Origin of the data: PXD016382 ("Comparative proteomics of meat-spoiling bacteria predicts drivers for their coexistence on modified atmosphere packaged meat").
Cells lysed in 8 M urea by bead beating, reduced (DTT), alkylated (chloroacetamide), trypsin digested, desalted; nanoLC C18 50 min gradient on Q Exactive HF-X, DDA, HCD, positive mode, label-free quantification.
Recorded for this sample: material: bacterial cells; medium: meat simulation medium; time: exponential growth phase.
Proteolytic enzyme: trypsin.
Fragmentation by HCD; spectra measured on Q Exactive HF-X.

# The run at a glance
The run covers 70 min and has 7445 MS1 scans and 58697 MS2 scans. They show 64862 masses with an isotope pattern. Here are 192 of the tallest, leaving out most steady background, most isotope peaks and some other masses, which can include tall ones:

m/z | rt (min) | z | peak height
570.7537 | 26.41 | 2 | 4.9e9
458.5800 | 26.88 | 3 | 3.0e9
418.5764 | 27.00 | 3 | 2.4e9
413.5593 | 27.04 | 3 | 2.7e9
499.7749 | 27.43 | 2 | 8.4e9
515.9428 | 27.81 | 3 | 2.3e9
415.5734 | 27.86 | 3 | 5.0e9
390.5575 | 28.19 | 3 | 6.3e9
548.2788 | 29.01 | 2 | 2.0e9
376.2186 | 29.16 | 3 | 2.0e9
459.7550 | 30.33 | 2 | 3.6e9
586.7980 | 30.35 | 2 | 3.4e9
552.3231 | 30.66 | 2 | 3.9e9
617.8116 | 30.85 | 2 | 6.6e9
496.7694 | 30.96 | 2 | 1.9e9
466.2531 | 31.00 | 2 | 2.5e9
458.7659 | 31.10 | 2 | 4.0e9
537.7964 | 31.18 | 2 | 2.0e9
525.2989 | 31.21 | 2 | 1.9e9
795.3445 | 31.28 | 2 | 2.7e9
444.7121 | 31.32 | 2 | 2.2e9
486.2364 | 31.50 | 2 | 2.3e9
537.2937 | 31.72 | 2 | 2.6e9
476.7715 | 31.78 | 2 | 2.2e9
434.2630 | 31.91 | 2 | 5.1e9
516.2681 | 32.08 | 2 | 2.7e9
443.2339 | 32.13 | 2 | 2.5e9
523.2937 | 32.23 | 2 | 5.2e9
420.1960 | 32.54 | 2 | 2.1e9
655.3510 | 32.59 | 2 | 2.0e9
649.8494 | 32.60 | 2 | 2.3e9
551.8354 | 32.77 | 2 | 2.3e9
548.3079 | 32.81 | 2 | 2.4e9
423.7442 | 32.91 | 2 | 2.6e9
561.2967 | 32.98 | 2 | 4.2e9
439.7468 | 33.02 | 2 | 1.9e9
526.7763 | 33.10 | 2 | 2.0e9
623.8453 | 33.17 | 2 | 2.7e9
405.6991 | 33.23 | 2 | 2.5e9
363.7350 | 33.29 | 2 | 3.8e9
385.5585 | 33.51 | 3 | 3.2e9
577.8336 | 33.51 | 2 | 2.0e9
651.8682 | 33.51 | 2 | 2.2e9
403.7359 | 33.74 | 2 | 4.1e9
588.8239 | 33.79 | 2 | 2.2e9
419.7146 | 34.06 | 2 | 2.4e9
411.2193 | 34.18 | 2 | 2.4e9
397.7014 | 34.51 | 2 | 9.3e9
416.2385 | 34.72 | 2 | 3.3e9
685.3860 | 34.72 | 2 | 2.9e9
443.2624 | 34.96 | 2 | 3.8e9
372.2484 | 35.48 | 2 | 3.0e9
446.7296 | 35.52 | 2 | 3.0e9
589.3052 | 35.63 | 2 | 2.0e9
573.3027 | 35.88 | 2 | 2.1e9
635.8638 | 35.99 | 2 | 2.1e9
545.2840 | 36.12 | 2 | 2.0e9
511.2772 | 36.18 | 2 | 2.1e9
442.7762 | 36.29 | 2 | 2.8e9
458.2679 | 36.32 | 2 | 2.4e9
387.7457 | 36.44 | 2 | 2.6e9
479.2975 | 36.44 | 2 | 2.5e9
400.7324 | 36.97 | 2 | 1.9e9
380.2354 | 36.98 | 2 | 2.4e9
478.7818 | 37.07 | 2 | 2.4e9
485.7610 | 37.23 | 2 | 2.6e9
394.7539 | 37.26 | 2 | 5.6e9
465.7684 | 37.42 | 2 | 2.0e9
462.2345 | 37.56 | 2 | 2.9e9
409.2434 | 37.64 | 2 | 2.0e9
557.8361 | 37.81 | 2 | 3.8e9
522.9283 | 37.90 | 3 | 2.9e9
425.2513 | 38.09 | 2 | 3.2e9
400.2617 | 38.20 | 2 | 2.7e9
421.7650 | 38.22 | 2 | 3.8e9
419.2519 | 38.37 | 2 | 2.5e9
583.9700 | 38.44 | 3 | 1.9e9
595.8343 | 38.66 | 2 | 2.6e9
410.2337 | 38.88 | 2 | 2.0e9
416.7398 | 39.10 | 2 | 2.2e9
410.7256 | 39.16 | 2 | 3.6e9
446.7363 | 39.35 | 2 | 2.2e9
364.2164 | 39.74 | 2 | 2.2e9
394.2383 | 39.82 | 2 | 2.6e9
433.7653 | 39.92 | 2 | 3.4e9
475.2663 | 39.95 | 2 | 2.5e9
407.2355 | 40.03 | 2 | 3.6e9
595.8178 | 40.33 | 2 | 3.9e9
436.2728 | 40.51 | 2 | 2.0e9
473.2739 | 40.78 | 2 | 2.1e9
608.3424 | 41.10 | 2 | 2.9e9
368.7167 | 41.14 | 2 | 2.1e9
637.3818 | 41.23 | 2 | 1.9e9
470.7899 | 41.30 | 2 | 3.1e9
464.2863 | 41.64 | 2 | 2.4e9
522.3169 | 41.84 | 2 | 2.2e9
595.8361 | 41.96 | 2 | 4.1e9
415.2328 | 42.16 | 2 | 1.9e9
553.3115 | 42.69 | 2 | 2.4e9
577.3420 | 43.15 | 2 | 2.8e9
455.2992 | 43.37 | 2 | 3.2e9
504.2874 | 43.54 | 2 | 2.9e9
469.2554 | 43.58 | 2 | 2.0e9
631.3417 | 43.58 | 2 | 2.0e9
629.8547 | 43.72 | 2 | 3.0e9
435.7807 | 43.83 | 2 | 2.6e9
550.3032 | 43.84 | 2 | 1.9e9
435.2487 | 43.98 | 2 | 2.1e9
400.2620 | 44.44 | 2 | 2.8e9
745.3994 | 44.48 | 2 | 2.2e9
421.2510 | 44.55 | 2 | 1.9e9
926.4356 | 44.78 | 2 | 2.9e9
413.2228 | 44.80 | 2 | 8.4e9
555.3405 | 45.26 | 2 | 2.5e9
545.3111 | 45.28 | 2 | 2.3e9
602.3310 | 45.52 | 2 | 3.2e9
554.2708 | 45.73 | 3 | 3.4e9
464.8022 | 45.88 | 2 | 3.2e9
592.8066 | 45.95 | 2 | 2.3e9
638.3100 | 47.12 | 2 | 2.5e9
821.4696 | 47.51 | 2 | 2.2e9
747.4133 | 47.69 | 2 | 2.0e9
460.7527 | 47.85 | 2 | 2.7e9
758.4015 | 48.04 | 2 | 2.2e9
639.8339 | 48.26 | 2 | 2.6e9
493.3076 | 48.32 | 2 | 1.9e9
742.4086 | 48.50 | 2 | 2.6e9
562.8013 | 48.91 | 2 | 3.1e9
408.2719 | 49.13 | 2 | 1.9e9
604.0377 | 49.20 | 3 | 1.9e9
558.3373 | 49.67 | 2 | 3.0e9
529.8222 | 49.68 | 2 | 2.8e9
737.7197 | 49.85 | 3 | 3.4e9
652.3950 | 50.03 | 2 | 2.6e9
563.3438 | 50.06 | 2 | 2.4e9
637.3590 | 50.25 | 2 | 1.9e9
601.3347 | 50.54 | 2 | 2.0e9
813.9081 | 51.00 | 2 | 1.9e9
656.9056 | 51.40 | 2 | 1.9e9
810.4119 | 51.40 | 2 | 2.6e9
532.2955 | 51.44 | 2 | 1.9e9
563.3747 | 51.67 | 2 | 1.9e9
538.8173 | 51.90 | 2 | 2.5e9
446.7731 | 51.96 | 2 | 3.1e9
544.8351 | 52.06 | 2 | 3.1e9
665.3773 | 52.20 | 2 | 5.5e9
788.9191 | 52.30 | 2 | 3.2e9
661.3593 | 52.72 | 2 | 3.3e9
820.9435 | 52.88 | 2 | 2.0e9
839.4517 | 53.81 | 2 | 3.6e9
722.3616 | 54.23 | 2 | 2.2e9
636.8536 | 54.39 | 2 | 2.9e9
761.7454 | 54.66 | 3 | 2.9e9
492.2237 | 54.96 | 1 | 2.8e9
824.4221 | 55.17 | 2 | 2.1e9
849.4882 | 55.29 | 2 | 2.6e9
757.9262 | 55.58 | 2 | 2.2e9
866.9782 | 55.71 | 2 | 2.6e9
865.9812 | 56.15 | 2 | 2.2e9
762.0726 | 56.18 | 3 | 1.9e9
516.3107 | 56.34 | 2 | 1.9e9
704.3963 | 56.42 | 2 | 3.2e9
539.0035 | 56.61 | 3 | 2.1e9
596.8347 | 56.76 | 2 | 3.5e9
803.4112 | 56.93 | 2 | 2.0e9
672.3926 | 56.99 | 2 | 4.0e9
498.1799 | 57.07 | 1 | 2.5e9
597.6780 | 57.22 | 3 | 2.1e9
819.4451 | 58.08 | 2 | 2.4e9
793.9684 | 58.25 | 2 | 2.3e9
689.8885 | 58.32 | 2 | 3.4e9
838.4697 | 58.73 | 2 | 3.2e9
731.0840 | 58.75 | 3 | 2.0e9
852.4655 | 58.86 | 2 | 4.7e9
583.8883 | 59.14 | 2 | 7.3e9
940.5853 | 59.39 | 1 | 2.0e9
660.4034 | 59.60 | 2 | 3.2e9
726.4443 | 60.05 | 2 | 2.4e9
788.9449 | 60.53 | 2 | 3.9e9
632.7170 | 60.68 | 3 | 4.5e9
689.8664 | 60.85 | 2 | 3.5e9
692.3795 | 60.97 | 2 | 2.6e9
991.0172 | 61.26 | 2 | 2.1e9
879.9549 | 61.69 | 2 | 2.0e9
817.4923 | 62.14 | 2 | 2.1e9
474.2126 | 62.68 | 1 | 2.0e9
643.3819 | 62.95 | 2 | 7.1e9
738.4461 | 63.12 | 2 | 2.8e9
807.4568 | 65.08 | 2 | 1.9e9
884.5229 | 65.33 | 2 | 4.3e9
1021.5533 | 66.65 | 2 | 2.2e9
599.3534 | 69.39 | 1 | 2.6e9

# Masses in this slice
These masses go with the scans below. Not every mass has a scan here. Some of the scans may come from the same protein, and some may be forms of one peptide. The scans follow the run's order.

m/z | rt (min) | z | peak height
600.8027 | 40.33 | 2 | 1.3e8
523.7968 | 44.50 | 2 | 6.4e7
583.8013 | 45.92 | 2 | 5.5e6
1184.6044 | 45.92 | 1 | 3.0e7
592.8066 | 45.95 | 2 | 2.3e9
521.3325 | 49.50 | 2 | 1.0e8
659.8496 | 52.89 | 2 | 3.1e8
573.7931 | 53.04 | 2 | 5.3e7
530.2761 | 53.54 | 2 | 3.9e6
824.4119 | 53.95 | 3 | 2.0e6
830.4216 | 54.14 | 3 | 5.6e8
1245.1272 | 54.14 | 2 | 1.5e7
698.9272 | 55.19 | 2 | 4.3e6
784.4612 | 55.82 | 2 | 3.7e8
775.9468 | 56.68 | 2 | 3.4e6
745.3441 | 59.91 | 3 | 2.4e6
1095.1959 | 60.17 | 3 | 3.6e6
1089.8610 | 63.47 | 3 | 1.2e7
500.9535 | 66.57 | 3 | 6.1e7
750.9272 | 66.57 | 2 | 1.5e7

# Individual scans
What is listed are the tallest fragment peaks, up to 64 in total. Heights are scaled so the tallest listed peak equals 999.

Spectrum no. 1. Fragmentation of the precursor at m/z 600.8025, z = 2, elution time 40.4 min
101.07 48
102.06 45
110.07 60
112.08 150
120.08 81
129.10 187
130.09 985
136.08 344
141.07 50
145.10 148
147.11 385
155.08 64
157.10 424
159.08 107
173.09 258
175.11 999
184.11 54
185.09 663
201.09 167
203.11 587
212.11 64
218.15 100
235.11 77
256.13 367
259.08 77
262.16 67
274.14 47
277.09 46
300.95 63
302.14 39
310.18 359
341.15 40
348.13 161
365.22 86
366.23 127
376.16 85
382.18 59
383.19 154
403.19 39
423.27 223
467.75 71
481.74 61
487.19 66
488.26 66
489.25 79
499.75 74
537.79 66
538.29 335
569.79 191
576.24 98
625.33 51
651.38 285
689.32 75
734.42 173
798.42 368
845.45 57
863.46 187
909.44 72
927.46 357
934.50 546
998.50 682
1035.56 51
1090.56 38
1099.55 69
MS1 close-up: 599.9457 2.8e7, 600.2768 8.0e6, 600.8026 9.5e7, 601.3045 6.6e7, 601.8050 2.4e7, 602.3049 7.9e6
Ions assigned: y1 at 147.11, y2 at 310.18, y3 at 423.27, y4 at 538.29, y5 at 651.38, y6 at 798.42, y7 at 927.46, y8 at 998.50, y8²⁺ at 499.75, y9 at 1099.55, b2 at 203.11, b3 at 274.14, b4 at 403.19, y1-H2O at 129.10, y1-NH3 at 130.09, y6-CH4SO at 734.42, y7-CH4SO at 863.46, y7-H2O at 909.44, y8-CH4SO at 934.50, y8-CH4SO²⁺ at 467.75, y9-CH4SO at 1035.56, b2-H2O at 185.09, b3-H2O at 256.13, a2 at 175.11, internal-TA-CO at 145.10, internal-TA-H2O at 155.08, internal-TA at 173.09, internal-AE at 201.09, internal-EM[Oxidation]-H2O at 259.08, internal-EM[Oxidation] at 277.09, internal-TAE at 302.14, internal-AEM[Oxidation] at 348.13, internal-M[Oxidation]ID at 376.16, Imm-E at 102.06, Imm-Y at 136.08
Best match: TTAEM[Oxidation]IDLYK
Confidence in the match: 0.99

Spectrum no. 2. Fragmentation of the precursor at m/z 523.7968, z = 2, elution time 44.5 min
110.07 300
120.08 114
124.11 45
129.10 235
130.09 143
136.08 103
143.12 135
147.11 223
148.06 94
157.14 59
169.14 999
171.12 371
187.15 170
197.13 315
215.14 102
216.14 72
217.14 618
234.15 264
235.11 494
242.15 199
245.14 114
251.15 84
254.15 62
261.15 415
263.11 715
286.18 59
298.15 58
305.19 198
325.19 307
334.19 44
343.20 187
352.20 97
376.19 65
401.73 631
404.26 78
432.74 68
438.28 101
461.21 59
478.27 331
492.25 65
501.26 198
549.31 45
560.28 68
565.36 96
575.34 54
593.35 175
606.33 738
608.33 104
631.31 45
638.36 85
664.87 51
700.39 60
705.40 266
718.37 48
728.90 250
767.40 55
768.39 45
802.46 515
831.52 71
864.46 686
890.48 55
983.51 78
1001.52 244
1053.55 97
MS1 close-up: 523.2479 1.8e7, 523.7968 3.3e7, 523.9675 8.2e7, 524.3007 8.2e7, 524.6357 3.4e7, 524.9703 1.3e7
Ions assigned: y1 at 147.11, y4 at 478.27, y5 at 549.31, y6 at 606.33, y7 at 705.40, y8 at 802.46, y8²⁺ at 401.73, b2 at 245.14, y1-H2O at 129.10, y1-NH3 at 130.09, a2 at 217.14, internal-PVG at 254.15, internal-PVGA at 325.19, Imm-F at 120.08
Best match: IMPVGAPSFK
Confidence in the match: 0.95

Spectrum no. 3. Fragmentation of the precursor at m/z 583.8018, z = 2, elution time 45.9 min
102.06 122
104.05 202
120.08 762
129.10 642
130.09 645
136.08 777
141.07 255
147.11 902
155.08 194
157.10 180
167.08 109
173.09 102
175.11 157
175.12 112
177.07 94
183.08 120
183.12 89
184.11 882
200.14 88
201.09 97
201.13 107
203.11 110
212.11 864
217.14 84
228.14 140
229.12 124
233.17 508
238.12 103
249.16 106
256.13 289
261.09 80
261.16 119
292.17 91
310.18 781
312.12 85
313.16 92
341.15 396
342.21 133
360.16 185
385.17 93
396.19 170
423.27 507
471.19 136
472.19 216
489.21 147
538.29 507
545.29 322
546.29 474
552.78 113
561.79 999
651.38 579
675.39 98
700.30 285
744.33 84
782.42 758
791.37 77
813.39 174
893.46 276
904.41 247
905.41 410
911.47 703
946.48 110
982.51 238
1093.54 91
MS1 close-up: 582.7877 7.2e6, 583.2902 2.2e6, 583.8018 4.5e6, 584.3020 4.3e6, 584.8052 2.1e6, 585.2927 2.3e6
Relative to scan 1, this peptide measures about 34.00 Da lighter. Recurring here: that scan's y1, y2, y3, y4 and y5.
Ions assigned: y1 at 147.11, y2 at 310.18, y3 at 423.27, y4 at 538.29, y5 at 651.38, y6 at 782.42, y7 at 911.47, y8 at 982.51, b3 at 256.13, b7 at 744.33, y1-H2O at 129.10, y1-NH3 at 130.09, y2-H2O at 292.17, y7-H2O at 893.46, b2-H2O at 167.08, b3-H2O at 238.12, a2 at 157.10, a3 at 228.14, internal-T[Dehydrated]A at 155.08, internal-AE-CO at 173.09, internal-AE-H2O at 183.08, internal-AE at 201.09, internal-EM at 261.09, internal-IDL at 342.21, internal-MID at 360.16, internal-EMID at 489.21, Imm-E at 102.06, Imm-M at 104.05, Imm-Y at 136.08
Best match: TT[Dehydrated]AEMIDLYK
Confidence in the match: 0.60
Could also be: T[Dehydrated]TAEMIDLYK, 0.30

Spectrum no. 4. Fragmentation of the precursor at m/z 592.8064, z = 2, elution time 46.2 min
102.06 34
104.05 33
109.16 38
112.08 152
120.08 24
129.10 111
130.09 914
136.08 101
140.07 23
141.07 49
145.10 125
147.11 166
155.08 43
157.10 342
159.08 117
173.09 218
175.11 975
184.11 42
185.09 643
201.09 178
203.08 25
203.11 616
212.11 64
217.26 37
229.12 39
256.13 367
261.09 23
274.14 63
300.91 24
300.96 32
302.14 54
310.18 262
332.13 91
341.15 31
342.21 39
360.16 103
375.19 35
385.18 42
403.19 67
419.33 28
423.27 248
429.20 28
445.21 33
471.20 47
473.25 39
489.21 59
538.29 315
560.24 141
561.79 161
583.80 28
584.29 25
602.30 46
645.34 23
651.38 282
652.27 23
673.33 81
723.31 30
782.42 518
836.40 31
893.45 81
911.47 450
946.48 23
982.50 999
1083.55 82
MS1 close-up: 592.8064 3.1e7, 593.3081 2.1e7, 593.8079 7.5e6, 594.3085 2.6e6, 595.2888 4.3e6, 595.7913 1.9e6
Relative to scan 1, this peptide measures about 15.99 Da lighter. Shared peaks include scan 1's b2, b3, b4, y1, y2, y3, y4 and y5. Shifted by that mass: scan 1's y6 to 782.42, y7 to 911.47, y8 to 982.50, y9 to 1083.55.
Ions assigned: y1 at 147.11, y2 at 310.18, y3 at 423.27, y4 at 538.29, y5 at 651.38, y6 at 782.42, y7 at 911.47, y8 at 982.50, y9 at 1083.55, b2 at 203.11, b3 at 274.14, b4 at 403.19, y1-H2O at 129.10, y1-NH3 at 130.09, y7-H2O at 893.45, b2-H2O at 185.09, b3-H2O at 256.13, b4-H2O at 385.18, a2 at 175.11, a4 at 375.19, precursor-H2O²⁺ at 583.80, precursor-NH3²⁺ at 584.29, internal-TA-CO at 145.10, internal-TA-H2O at 155.08, internal-TA at 173.09, internal-AE at 201.09, internal-ID at 229.12, internal-EM at 261.09, internal-TAE at 302.14, internal-AEM at 332.13, internal-IDL at 342.21, internal-MID at 360.16, internal-MIDL at 473.25, internal-EMID at 489.21, Imm-E at 102.06, Imm-M at 104.05, Imm-Y at 136.08
Best match: TTAEMIDLYK
Confidence in the match: 0.99

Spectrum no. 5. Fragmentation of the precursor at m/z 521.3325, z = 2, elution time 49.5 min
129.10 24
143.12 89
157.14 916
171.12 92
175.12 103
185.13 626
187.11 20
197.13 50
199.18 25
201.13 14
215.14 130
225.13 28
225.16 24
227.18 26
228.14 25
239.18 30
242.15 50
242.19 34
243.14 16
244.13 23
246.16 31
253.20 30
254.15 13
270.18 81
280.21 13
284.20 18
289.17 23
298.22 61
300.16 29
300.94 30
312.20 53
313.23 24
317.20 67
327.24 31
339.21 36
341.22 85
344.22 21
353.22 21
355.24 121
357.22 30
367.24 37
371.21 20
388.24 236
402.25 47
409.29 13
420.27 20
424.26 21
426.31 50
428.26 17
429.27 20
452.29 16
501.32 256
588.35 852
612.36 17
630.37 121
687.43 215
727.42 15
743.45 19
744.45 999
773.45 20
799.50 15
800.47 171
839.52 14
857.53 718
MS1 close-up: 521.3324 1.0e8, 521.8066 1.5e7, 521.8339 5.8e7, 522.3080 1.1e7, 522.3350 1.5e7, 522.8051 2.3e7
Ions assigned: y1 at 175.12, y2 at 246.16, y3 at 317.20, y4 at 388.24, y5 at 501.32, y6 at 588.35, y7 at 687.43, y7²⁺ at 344.22, y8 at 744.45, y9 at 857.53, y9²⁺ at 429.27, b2 at 185.13, b3 at 298.22, b4 at 355.24, y4-NH3 at 371.21, y8-NH3 at 727.42, y9-H2O at 839.52, y9-H2O²⁺ at 420.27, b3-H2O at 280.21, a2 at 157.14, a4 at 327.24, internal-LG-CO at 143.12, internal-LG at 171.12, internal-VS at 187.11, internal-IL-CO at 199.18, internal-SI at 201.13, internal-IL at 227.18, internal-GVS at 244.13, internal-LGV at 270.18, internal-ILG at 284.20, internal-LGVS at 357.22
Best match: AILGVSIAAAR
Confidence in the match: 0.99

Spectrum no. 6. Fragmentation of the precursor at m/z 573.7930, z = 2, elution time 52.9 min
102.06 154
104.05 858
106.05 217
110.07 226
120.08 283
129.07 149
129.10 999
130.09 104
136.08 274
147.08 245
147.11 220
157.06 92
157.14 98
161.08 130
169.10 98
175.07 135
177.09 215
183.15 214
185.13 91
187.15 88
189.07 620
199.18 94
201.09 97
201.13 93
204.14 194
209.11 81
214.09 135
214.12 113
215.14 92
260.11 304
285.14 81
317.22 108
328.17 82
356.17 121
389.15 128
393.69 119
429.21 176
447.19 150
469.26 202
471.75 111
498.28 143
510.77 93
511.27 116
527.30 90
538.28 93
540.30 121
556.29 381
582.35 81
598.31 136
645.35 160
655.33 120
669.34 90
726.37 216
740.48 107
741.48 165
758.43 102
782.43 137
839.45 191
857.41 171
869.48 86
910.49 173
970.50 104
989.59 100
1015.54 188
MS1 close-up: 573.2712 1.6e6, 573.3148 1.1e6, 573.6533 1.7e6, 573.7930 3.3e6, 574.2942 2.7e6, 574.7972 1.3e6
Ions assigned: y1 at 106.05, y2 at 177.09, y5 at 498.28, y6 at 645.35, y7 at 758.43, y10 at 1015.54, b2 at 189.07, b3 at 260.11, b4 at 389.15, b7²⁺ at 393.69, b8 at 857.41, b8²⁺ at 429.21, b9 at 970.50, a2 at 161.08, internal-IFHA at 469.26, Imm-E at 102.06, Imm-M at 104.05, Imm-H at 110.07, Imm-F at 120.08
Best match: MGAEIFHALAS
Confidence in the match: 0.99

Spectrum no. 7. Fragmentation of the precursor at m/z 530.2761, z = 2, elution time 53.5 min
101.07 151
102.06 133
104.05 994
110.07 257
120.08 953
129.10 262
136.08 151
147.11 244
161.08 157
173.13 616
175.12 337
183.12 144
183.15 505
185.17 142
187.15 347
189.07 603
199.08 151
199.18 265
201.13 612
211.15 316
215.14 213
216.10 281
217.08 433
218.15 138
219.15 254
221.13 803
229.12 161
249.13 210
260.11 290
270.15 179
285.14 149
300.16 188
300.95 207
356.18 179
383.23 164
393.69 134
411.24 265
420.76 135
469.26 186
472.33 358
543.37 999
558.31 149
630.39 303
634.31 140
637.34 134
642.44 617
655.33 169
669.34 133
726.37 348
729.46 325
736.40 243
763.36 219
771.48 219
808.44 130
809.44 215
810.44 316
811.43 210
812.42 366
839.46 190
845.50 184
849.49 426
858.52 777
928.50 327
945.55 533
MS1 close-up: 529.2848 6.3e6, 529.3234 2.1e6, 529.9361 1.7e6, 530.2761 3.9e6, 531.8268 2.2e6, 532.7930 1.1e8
Compared with scan 6, the neutral mass is about 87.03 Da lighter. The peaks in common include that scan's b2, b3 and b7²⁺. Shifted by that mass: that scan's y5 to 411.24 (y4 here), y6 to 558.31 (y5 here), y10 to 928.50 (y9 here).
Ions assigned: y4 at 411.24, y5 at 558.31, y9 at 928.50, b2 at 189.07, b3 at 260.11, b7²⁺ at 393.69, a2 at 161.08, internal-FHA at 356.18, internal-IFHA at 469.26, Imm-E at 102.06, Imm-M at 104.05, Imm-H at 110.07, Imm-F at 120.08
Best match: MGAEIFHALA
Confidence in the match: 0.85
Could also be: something else, 0.15

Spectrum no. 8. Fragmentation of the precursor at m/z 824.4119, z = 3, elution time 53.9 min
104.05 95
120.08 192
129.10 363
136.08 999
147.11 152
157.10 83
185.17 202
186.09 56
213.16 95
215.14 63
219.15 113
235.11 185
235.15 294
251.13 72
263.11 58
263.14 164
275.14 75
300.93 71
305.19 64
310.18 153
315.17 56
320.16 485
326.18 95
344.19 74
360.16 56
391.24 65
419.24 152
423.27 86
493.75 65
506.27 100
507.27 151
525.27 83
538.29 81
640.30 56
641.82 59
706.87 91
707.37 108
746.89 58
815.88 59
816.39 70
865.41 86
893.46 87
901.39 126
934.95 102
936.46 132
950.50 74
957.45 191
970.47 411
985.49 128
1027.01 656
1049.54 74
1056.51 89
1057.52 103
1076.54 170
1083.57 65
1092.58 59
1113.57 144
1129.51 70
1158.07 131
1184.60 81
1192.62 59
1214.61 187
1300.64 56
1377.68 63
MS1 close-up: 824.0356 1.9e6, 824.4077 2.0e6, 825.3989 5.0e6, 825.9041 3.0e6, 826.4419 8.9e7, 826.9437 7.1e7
Ions assigned: y1 at 147.11, y2 at 310.18, y3 at 423.27, y4 at 538.29, y10 at 1184.60, y17²⁺ at 934.95, y18²⁺ at 970.47, y19²⁺ at 1027.01, y20²⁺ at 1076.54, y21²⁺ at 1158.07, b2 at 157.10, b3 at 320.16, b4 at 419.24, y7-H2O at 893.46, a2 at 129.10, internal-VL-CO at 185.17, internal-VL at 213.16, internal-VY-CO at 235.15, internal-VY at 263.14, internal-GEK at 315.17, internal-MID at 360.16, Imm-M at 104.05, Imm-Y at 136.08
Best match: GVYVLAD[Dehydrated]SGEGEKTTAEMIDLYK
Confidence in the match: 0.15
Could also be: GVYVLADS[Dehydrated]GEGEKTTAEMIDLYK, 0.10; GVYVLADSGE[Dehydrated]GEKTTAEMIDLYK, 0.05; GVYVLADSGEGE[Dehydrated]KTTAEMIDLYK, 0.05; something else, 0.65

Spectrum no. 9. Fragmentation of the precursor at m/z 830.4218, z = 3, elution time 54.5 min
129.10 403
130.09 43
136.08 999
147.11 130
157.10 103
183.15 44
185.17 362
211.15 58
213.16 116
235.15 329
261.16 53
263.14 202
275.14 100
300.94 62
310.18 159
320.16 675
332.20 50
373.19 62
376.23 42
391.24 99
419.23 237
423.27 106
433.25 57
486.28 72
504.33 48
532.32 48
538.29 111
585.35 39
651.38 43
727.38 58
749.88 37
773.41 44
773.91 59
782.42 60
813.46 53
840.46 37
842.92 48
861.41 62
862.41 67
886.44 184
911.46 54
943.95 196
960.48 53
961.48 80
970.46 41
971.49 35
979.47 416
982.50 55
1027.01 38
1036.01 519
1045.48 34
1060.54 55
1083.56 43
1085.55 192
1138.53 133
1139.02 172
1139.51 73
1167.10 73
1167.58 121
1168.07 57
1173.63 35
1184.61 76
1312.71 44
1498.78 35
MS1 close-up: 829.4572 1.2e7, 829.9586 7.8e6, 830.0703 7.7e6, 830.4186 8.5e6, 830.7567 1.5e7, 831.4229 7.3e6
Relative to scan 4, this peptide measures about 1304.65 Da heavier. The peaks in common include scan 4's y2, y3, y4, y5, y6, y7, y8 and y9.
Ions assigned: y1 at 147.11, y2 at 310.18, y3 at 423.27, y4 at 538.29, y5 at 651.38, y6 at 782.42, y7 at 911.46, y8 at 982.50, y9 at 1083.56, y10 at 1184.61, y11 at 1312.71, y13 at 1498.78, y13²⁺ at 749.88, y15²⁺ at 842.92, y16²⁺ at 886.44, y17²⁺ at 943.95, y18²⁺ at 979.47, y19²⁺ at 1036.01, y20²⁺ at 1085.55, b2 at 157.10, b3 at 320.16, b4 at 419.23, b5 at 532.32, y1-NH3 at 130.09, y10-NH3 at 1167.58, y18-H2O²⁺ at 970.46, y19-H2O²⁺ at 1027.01, b6-H2O at 585.35, a2 at 129.10, a4 at 391.24, internal-VL-CO at 185.17, internal-VL at 213.16, internal-VY-CO at 235.15, internal-VY at 263.14, internal-YVL at 376.23, Imm-Y at 136.08
Best match: GVYVLADSGEGEKTTAEMIDLYK
Confidence in the match: 0.99
Probably co-isolated: IPFQLVVGDEEVANK (2+, m/z 829.46): b2 at 211.15, y2 at 261.16, y3 at 332.20, b4 at 486.28, y8 at 861.41, y9 at 960.48

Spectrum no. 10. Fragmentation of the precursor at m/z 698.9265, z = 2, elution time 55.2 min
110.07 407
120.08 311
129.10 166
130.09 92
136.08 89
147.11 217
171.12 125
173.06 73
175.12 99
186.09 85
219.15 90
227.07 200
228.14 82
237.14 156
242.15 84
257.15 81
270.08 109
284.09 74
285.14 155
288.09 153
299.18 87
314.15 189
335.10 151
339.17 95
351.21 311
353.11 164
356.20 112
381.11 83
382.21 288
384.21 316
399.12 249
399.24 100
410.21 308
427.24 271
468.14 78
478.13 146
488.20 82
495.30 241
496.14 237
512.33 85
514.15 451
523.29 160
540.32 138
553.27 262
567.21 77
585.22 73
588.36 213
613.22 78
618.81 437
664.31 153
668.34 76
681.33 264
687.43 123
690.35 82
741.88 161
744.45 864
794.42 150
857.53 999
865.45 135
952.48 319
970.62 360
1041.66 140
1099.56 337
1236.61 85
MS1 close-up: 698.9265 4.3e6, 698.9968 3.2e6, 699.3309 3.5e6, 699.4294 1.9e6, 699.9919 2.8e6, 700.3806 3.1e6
Against scan 5, this peptide measures about 355.19 Da heavier. The peaks in common include scan 5's y1, y6, y7, y8 and y9. Moved by the same mass: that scan's b2 to 540.32 (b6 here).
Ions assigned: y1 at 175.12, y6 at 588.36, y7 at 687.43, y8 at 744.45, y9 at 857.53, y10 at 970.62, y11 at 1041.66, b2 at 171.12, b3 at 242.15, b4 at 356.20, b5 at 427.24, b6 at 540.32, y11-H2O²⁺ at 512.33, b4-NH3 at 339.17, b5-NH3 at 410.21, b6-NH3 at 523.29, a5 at 399.24, internal-NAI at 299.18, internal-GANA at 314.15
Best match: LGANAILGVSIAAAR
Confidence in the match: 0.99

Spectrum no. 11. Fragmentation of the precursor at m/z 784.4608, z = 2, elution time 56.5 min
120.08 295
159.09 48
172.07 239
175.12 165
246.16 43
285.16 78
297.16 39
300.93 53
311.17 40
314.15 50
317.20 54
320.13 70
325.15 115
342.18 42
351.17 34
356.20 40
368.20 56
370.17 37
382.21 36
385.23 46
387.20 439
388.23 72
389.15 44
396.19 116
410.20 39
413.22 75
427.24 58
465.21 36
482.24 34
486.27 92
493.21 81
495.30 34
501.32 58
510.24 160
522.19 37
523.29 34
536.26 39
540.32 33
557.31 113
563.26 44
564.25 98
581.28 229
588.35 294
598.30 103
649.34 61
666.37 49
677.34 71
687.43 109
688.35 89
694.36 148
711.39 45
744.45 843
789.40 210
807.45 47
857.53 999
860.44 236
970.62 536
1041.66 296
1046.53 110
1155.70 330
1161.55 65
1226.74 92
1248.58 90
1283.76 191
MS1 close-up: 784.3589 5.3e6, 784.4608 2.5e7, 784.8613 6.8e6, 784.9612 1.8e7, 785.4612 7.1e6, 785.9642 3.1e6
Compared with scan 10, the neutral mass is about 171.07 Da heavier. Recurring here: scan 10's y1, y6, y7, y8, y9, y10 and y11. Shifted by that mass: scan 10's b2 to 342.18 (b4 here), b3 to 413.22 (b5 here), b5 to 598.30 (b7 here), b6 to 711.39 (b8 here).
Ions assigned: y1 at 175.12, y2 at 246.16, y3 at 317.20, y4 at 388.23, y5 at 501.32, y6 at 588.35, y7 at 687.43, y8 at 744.45, y9 at 857.53, y10 at 970.62, y11 at 1041.66, y12 at 1155.70, y13 at 1226.74, y14 at 1283.76, b2 at 172.07, b3 at 285.16, b4 at 342.18, b5 at 413.22, b7 at 598.30, b8 at 711.39, b4-NH3 at 325.15, b5-NH3 at 396.19, b6-NH3 at 510.24, b7-NH3 at 581.28, b8-NH3 at 694.36, b9-NH3 at 807.45, a5 at 385.23, internal-GANA at 314.15, internal-NLGA at 356.20
Best match: GNLGANAILGVSIAAAR
Confidence in the match: 0.98
Probably co-isolated: DGFSDWATMAVPDR (2+, m/z 784.36): b3 at 320.13, y3 at 387.20, y4 at 486.27, b5 at 522.19, y5 at 557.31, y7 at 789.40, y8 at 860.44, y9 at 1046.53, y10 at 1161.55, y11 at 1248.58

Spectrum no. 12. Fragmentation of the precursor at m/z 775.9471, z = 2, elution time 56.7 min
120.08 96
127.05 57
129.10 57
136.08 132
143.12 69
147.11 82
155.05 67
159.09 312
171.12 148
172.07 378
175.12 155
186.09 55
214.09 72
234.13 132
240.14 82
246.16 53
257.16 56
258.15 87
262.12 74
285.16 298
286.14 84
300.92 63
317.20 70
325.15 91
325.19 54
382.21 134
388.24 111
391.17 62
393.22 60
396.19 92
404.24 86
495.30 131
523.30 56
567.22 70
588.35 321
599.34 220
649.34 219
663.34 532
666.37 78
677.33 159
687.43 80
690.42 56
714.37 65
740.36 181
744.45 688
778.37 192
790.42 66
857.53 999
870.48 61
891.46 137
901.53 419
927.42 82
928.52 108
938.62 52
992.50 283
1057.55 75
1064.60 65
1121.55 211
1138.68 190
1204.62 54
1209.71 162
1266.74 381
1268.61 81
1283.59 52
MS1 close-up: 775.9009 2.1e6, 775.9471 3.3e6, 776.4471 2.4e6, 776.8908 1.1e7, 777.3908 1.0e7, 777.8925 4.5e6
Compared with scan 11, the neutral mass is about 17.03 Da lighter. The peaks in common include that scan's y1, y2, y3, y4, y6, y7, y8 and y9. Moved by the same mass: scan 11's y12 to 1138.68, y13 to 1209.71, y14 to 1266.74.
Ions assigned: y1 at 175.12, y2 at 246.16, y3 at 317.20, y4 at 388.24, y6 at 588.35, y7 at 687.43, y8 at 744.45, y9 at 857.53, y12 at 1138.68, y13 at 1209.71, y14 at 1266.74, y15²⁺ at 690.42, b2 at 172.07, b3 at 285.16, b2-NH3 at 155.05, b4-NH3 at 325.15, b5-NH3 at 396.19, b8-NH3 at 677.33, b9-NH3 at 790.42, a3 at 257.16, internal-LG-CO at 143.12, internal-LG at 171.12
Best match: GNLGAN[Ammonia-loss]AILGVSIAAAR
Confidence in the match: 0.70
Could also be: something else, 0.30

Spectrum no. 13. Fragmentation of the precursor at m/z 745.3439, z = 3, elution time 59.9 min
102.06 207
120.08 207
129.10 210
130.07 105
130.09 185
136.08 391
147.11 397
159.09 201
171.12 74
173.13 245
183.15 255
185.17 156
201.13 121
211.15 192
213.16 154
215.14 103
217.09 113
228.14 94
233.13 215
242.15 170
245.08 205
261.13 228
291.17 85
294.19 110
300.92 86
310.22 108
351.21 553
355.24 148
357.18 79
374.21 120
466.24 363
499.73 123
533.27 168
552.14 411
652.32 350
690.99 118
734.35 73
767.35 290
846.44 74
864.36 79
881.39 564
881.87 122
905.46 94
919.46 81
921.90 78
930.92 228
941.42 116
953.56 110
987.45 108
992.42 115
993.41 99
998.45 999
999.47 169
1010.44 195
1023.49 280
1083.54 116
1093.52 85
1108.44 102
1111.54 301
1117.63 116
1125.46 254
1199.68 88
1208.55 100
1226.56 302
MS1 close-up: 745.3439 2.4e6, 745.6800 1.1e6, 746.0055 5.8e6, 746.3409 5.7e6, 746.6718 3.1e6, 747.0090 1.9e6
Ions assigned: y1 at 147.11, y2 at 294.19, y3 at 351.21, y4 at 466.24, y5 at 652.32, y6 at 767.35, y7 at 881.39, y8 at 1010.44, y9 at 1125.46, y16²⁺ at 930.92, y17²⁺ at 987.45, y18³⁺ at 690.99, b2 at 261.13, b3 at 374.21, y1-H2O at 129.10, y1-NH3 at 130.09, y7-NH3 at 864.36, y8-H2O at 992.42, y8-NH3 at 993.41, y9-NH3 at 1108.44, y16-H2O²⁺ at 921.90, a2 at 233.13, internal-GL at 171.12, internal-SI-CO at 173.13, internal-PI-CO at 183.15, internal-IV-CO at 185.17, internal-SI at 201.13, internal-PI at 211.15, internal-IV at 213.16, internal-DE-CO at 217.09, internal-DE at 245.08, internal-PIV at 310.22, Imm-E at 102.06, Imm-F at 120.08, Imm-Y at 136.08, Imm-W at 159.09
Best match: YPIVSIEDGLDENDWDGFK + a sodium ion in place of a proton (+21.982 Da) (site open)
Confidence in the match: 0.90

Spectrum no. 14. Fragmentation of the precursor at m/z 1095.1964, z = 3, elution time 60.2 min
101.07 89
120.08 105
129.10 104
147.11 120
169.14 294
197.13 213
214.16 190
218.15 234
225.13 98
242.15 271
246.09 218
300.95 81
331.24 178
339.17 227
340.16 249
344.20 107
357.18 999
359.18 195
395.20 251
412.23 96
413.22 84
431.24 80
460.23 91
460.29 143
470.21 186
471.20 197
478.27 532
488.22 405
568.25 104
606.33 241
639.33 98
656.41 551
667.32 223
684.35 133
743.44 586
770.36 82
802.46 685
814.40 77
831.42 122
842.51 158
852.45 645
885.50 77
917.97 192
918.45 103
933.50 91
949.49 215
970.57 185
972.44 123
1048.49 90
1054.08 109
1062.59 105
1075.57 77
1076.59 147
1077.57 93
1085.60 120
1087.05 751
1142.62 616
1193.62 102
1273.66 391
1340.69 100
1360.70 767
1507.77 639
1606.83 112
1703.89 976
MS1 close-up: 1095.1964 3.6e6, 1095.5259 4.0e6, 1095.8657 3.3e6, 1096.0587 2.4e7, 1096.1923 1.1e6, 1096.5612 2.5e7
Against scan 2, the neutral mass is about 2236.99 Da heavier. The peaks in common include that scan's y1, y4, y6 and y8.
Ions assigned: y1 at 147.11, y4 at 478.27, y6 at 606.33, y8 at 802.46, y9 at 949.49, y10 at 1062.59, y11 at 1193.62, y12 at 1340.69, b2 at 246.09, b3 at 359.18, b15²⁺ at 770.36, b18²⁺ at 972.44, y1-H2O at 129.10, y7-H2O²⁺ at 344.20, Imm-Q at 101.07, Imm-F at 120.08
Best match: MNIINGGSHADNSIDFQEFMIM[Oxidation]PVGAPSFK
Confidence in the match: 0.85
Could also be: something else, 0.15

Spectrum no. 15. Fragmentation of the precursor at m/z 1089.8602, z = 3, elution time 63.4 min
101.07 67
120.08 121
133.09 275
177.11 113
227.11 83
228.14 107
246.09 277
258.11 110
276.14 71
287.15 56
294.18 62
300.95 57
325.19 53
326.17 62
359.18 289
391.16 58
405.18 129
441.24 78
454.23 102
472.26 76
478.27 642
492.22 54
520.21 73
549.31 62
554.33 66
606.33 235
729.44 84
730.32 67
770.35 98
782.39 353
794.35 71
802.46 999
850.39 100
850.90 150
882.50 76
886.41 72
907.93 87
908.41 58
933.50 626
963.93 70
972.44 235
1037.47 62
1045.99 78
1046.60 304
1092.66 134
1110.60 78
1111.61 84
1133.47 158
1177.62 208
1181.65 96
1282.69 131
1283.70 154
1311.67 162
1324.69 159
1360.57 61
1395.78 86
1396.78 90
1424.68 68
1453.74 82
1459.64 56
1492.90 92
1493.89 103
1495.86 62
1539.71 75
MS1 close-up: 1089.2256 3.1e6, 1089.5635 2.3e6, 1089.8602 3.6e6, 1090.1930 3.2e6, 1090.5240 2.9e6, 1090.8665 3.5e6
Relative to scan 14, this peptide measures about 16.01 Da lighter. Shared peaks include scan 14's b2, b3, b15²⁺, b18²⁺, y4, y6 and y8. Moved by the same mass: scan 14's y9 to 933.50, y11 to 1177.62, y12 to 1324.69.
Ions assigned: y2 at 294.18, y4 at 478.27, y5 at 549.31, y6 at 606.33, y8 at 802.46, y9 at 933.50, y11 at 1177.62, y12 at 1324.69, y13 at 1453.74, b2 at 246.09, b3 at 359.18, b4 at 472.26, b14 at 1424.68, b15 at 1539.71, b15²⁺ at 770.35, b17²⁺ at 907.93, b18²⁺ at 972.44, b19²⁺ at 1045.99, y14-H2O²⁺ at 782.39, b18-NH3²⁺ at 963.93, b19-NH3²⁺ at 1037.47, internal-NI at 228.14, internal-QE at 258.11, internal-FQ at 276.14, internal-PVGA at 325.19, internal-DFQ at 391.16, internal-FQE at 405.18, internal-DFQE at 520.21, Imm-Q at 101.07, Imm-F at 120.08
Best match: MNIINGGSHADNSIDFQEFMIMPVGAPSFK
Confidence in the match: 0.90

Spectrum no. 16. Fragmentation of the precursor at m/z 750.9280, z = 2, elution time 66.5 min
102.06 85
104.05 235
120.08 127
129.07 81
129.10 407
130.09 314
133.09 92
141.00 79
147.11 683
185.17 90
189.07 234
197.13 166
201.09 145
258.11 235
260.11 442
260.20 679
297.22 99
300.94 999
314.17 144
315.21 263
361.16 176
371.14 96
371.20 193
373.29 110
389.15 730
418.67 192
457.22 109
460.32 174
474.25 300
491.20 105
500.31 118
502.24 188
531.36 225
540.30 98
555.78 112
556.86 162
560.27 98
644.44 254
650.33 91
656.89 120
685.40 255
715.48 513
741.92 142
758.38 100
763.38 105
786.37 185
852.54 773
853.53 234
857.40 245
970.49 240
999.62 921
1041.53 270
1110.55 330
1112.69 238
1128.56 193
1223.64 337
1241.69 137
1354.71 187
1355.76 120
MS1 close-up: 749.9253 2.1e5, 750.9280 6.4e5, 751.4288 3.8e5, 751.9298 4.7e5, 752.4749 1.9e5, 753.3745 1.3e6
Against scan 6, the neutral mass is about 354.27 Da heavier. The peaks in common include scan 6's b2, b3, b4, b8 and b9. Shifted by that mass: scan 6's y1 to 460.32 (y4 here), y2 to 531.36 (y5 here), y5 to 852.54 (y8 here), y6 to 999.62 (y9 here), y7 to 1112.69 (y10 here).
Ions assigned: y1 at 147.11, y2 at 260.20, y3 at 373.29, y4 at 460.32, y5 at 531.36, y6 at 644.44, y7 at 715.48, y8 at 852.54, y9 at 999.62, y9²⁺ at 500.31, y10 at 1112.69, y10²⁺ at 556.86, y12²⁺ at 656.89, y13²⁺ at 685.40, b2 at 189.07, b3 at 260.11, b4 at 389.15, b5 at 502.24, b7 at 786.37, b8 at 857.40, b9 at 970.49, b10 at 1041.53, b11 at 1128.56, b13 at 1354.71, y1-H2O at 129.10, y1-NH3 at 130.09, b4-H2O at 371.14, b11-H2O at 1110.55, b11-H2O²⁺ at 555.78, b12-H2O at 1223.64, a4 at 361.16, a5 at 474.25, a7 at 758.38, precursor-H2O²⁺ at 741.92, internal-GA at 129.07, internal-AE at 201.09, internal-GAE at 258.11, internal-AEI at 314.17, internal-GAEI at 371.20, Imm-E at 102.06, Imm-M at 104.05, Imm-F at 120.08
Best match: MGAEIFHALASILK
Confidence in the match: 0.99

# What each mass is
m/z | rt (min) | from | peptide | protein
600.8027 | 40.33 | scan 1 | TTAEM[Oxidation]IDLYK | eno
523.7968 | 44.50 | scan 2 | IMPVGAPSFK | eno
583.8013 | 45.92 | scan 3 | TT[Dehydrated]AEMIDLYK (site uncertain) | eno
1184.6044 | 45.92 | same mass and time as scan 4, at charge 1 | TTAEMIDLYK | eno
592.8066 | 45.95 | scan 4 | TTAEMIDLYK | eno
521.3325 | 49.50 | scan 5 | AILGVSIAAAR | eno
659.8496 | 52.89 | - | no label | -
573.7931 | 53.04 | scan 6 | MGAEIFHALAS | eno
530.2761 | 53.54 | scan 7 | MGAEIFHALA | eno
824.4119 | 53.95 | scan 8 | GVYVLAD[Dehydrated]SGEGEKTTAEMIDLYK (only a guess) | eno, if the peptide is right
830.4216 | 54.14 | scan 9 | GVYVLADSGEGEKTTAEMIDLYK | eno
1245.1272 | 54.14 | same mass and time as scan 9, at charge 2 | GVYVLADSGEGEKTTAEMIDLYK | eno
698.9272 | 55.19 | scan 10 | LGANAILGVSIAAAR | eno
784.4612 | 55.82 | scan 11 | GNLGANAILGVSIAAAR | eno
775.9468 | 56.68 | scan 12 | GNLGAN[Ammonia-loss]AILGVSIAAAR (uncertain) | eno, if the peptide is right
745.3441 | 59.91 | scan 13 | YPIVSIEDGLDENDWDGFK + a sodium ion in place of a proton (+21.982 Da) (site open) | eno
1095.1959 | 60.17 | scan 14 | MNIINGGSHADNSIDFQEFMIM[Oxidation]PVGAPSFK | eno
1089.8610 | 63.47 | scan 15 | MNIINGGSHADNSIDFQEFMIMPVGAPSFK | eno
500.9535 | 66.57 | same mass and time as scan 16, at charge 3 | MGAEIFHALASILK | eno
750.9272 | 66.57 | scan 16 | MGAEIFHALASILK | eno

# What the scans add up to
- Scans 1, 2, 3, 4, 5, 6, 7, 9, 10, 11, 13, 14, 15 and 16: 11 peptides of Enolase (eno, A0A1D2K5L8). These scans cover residues 104-120, 147-176, 181-194, 254-276 and 282-300 of its 431 residues. Scans 8 and 12 may belong here too.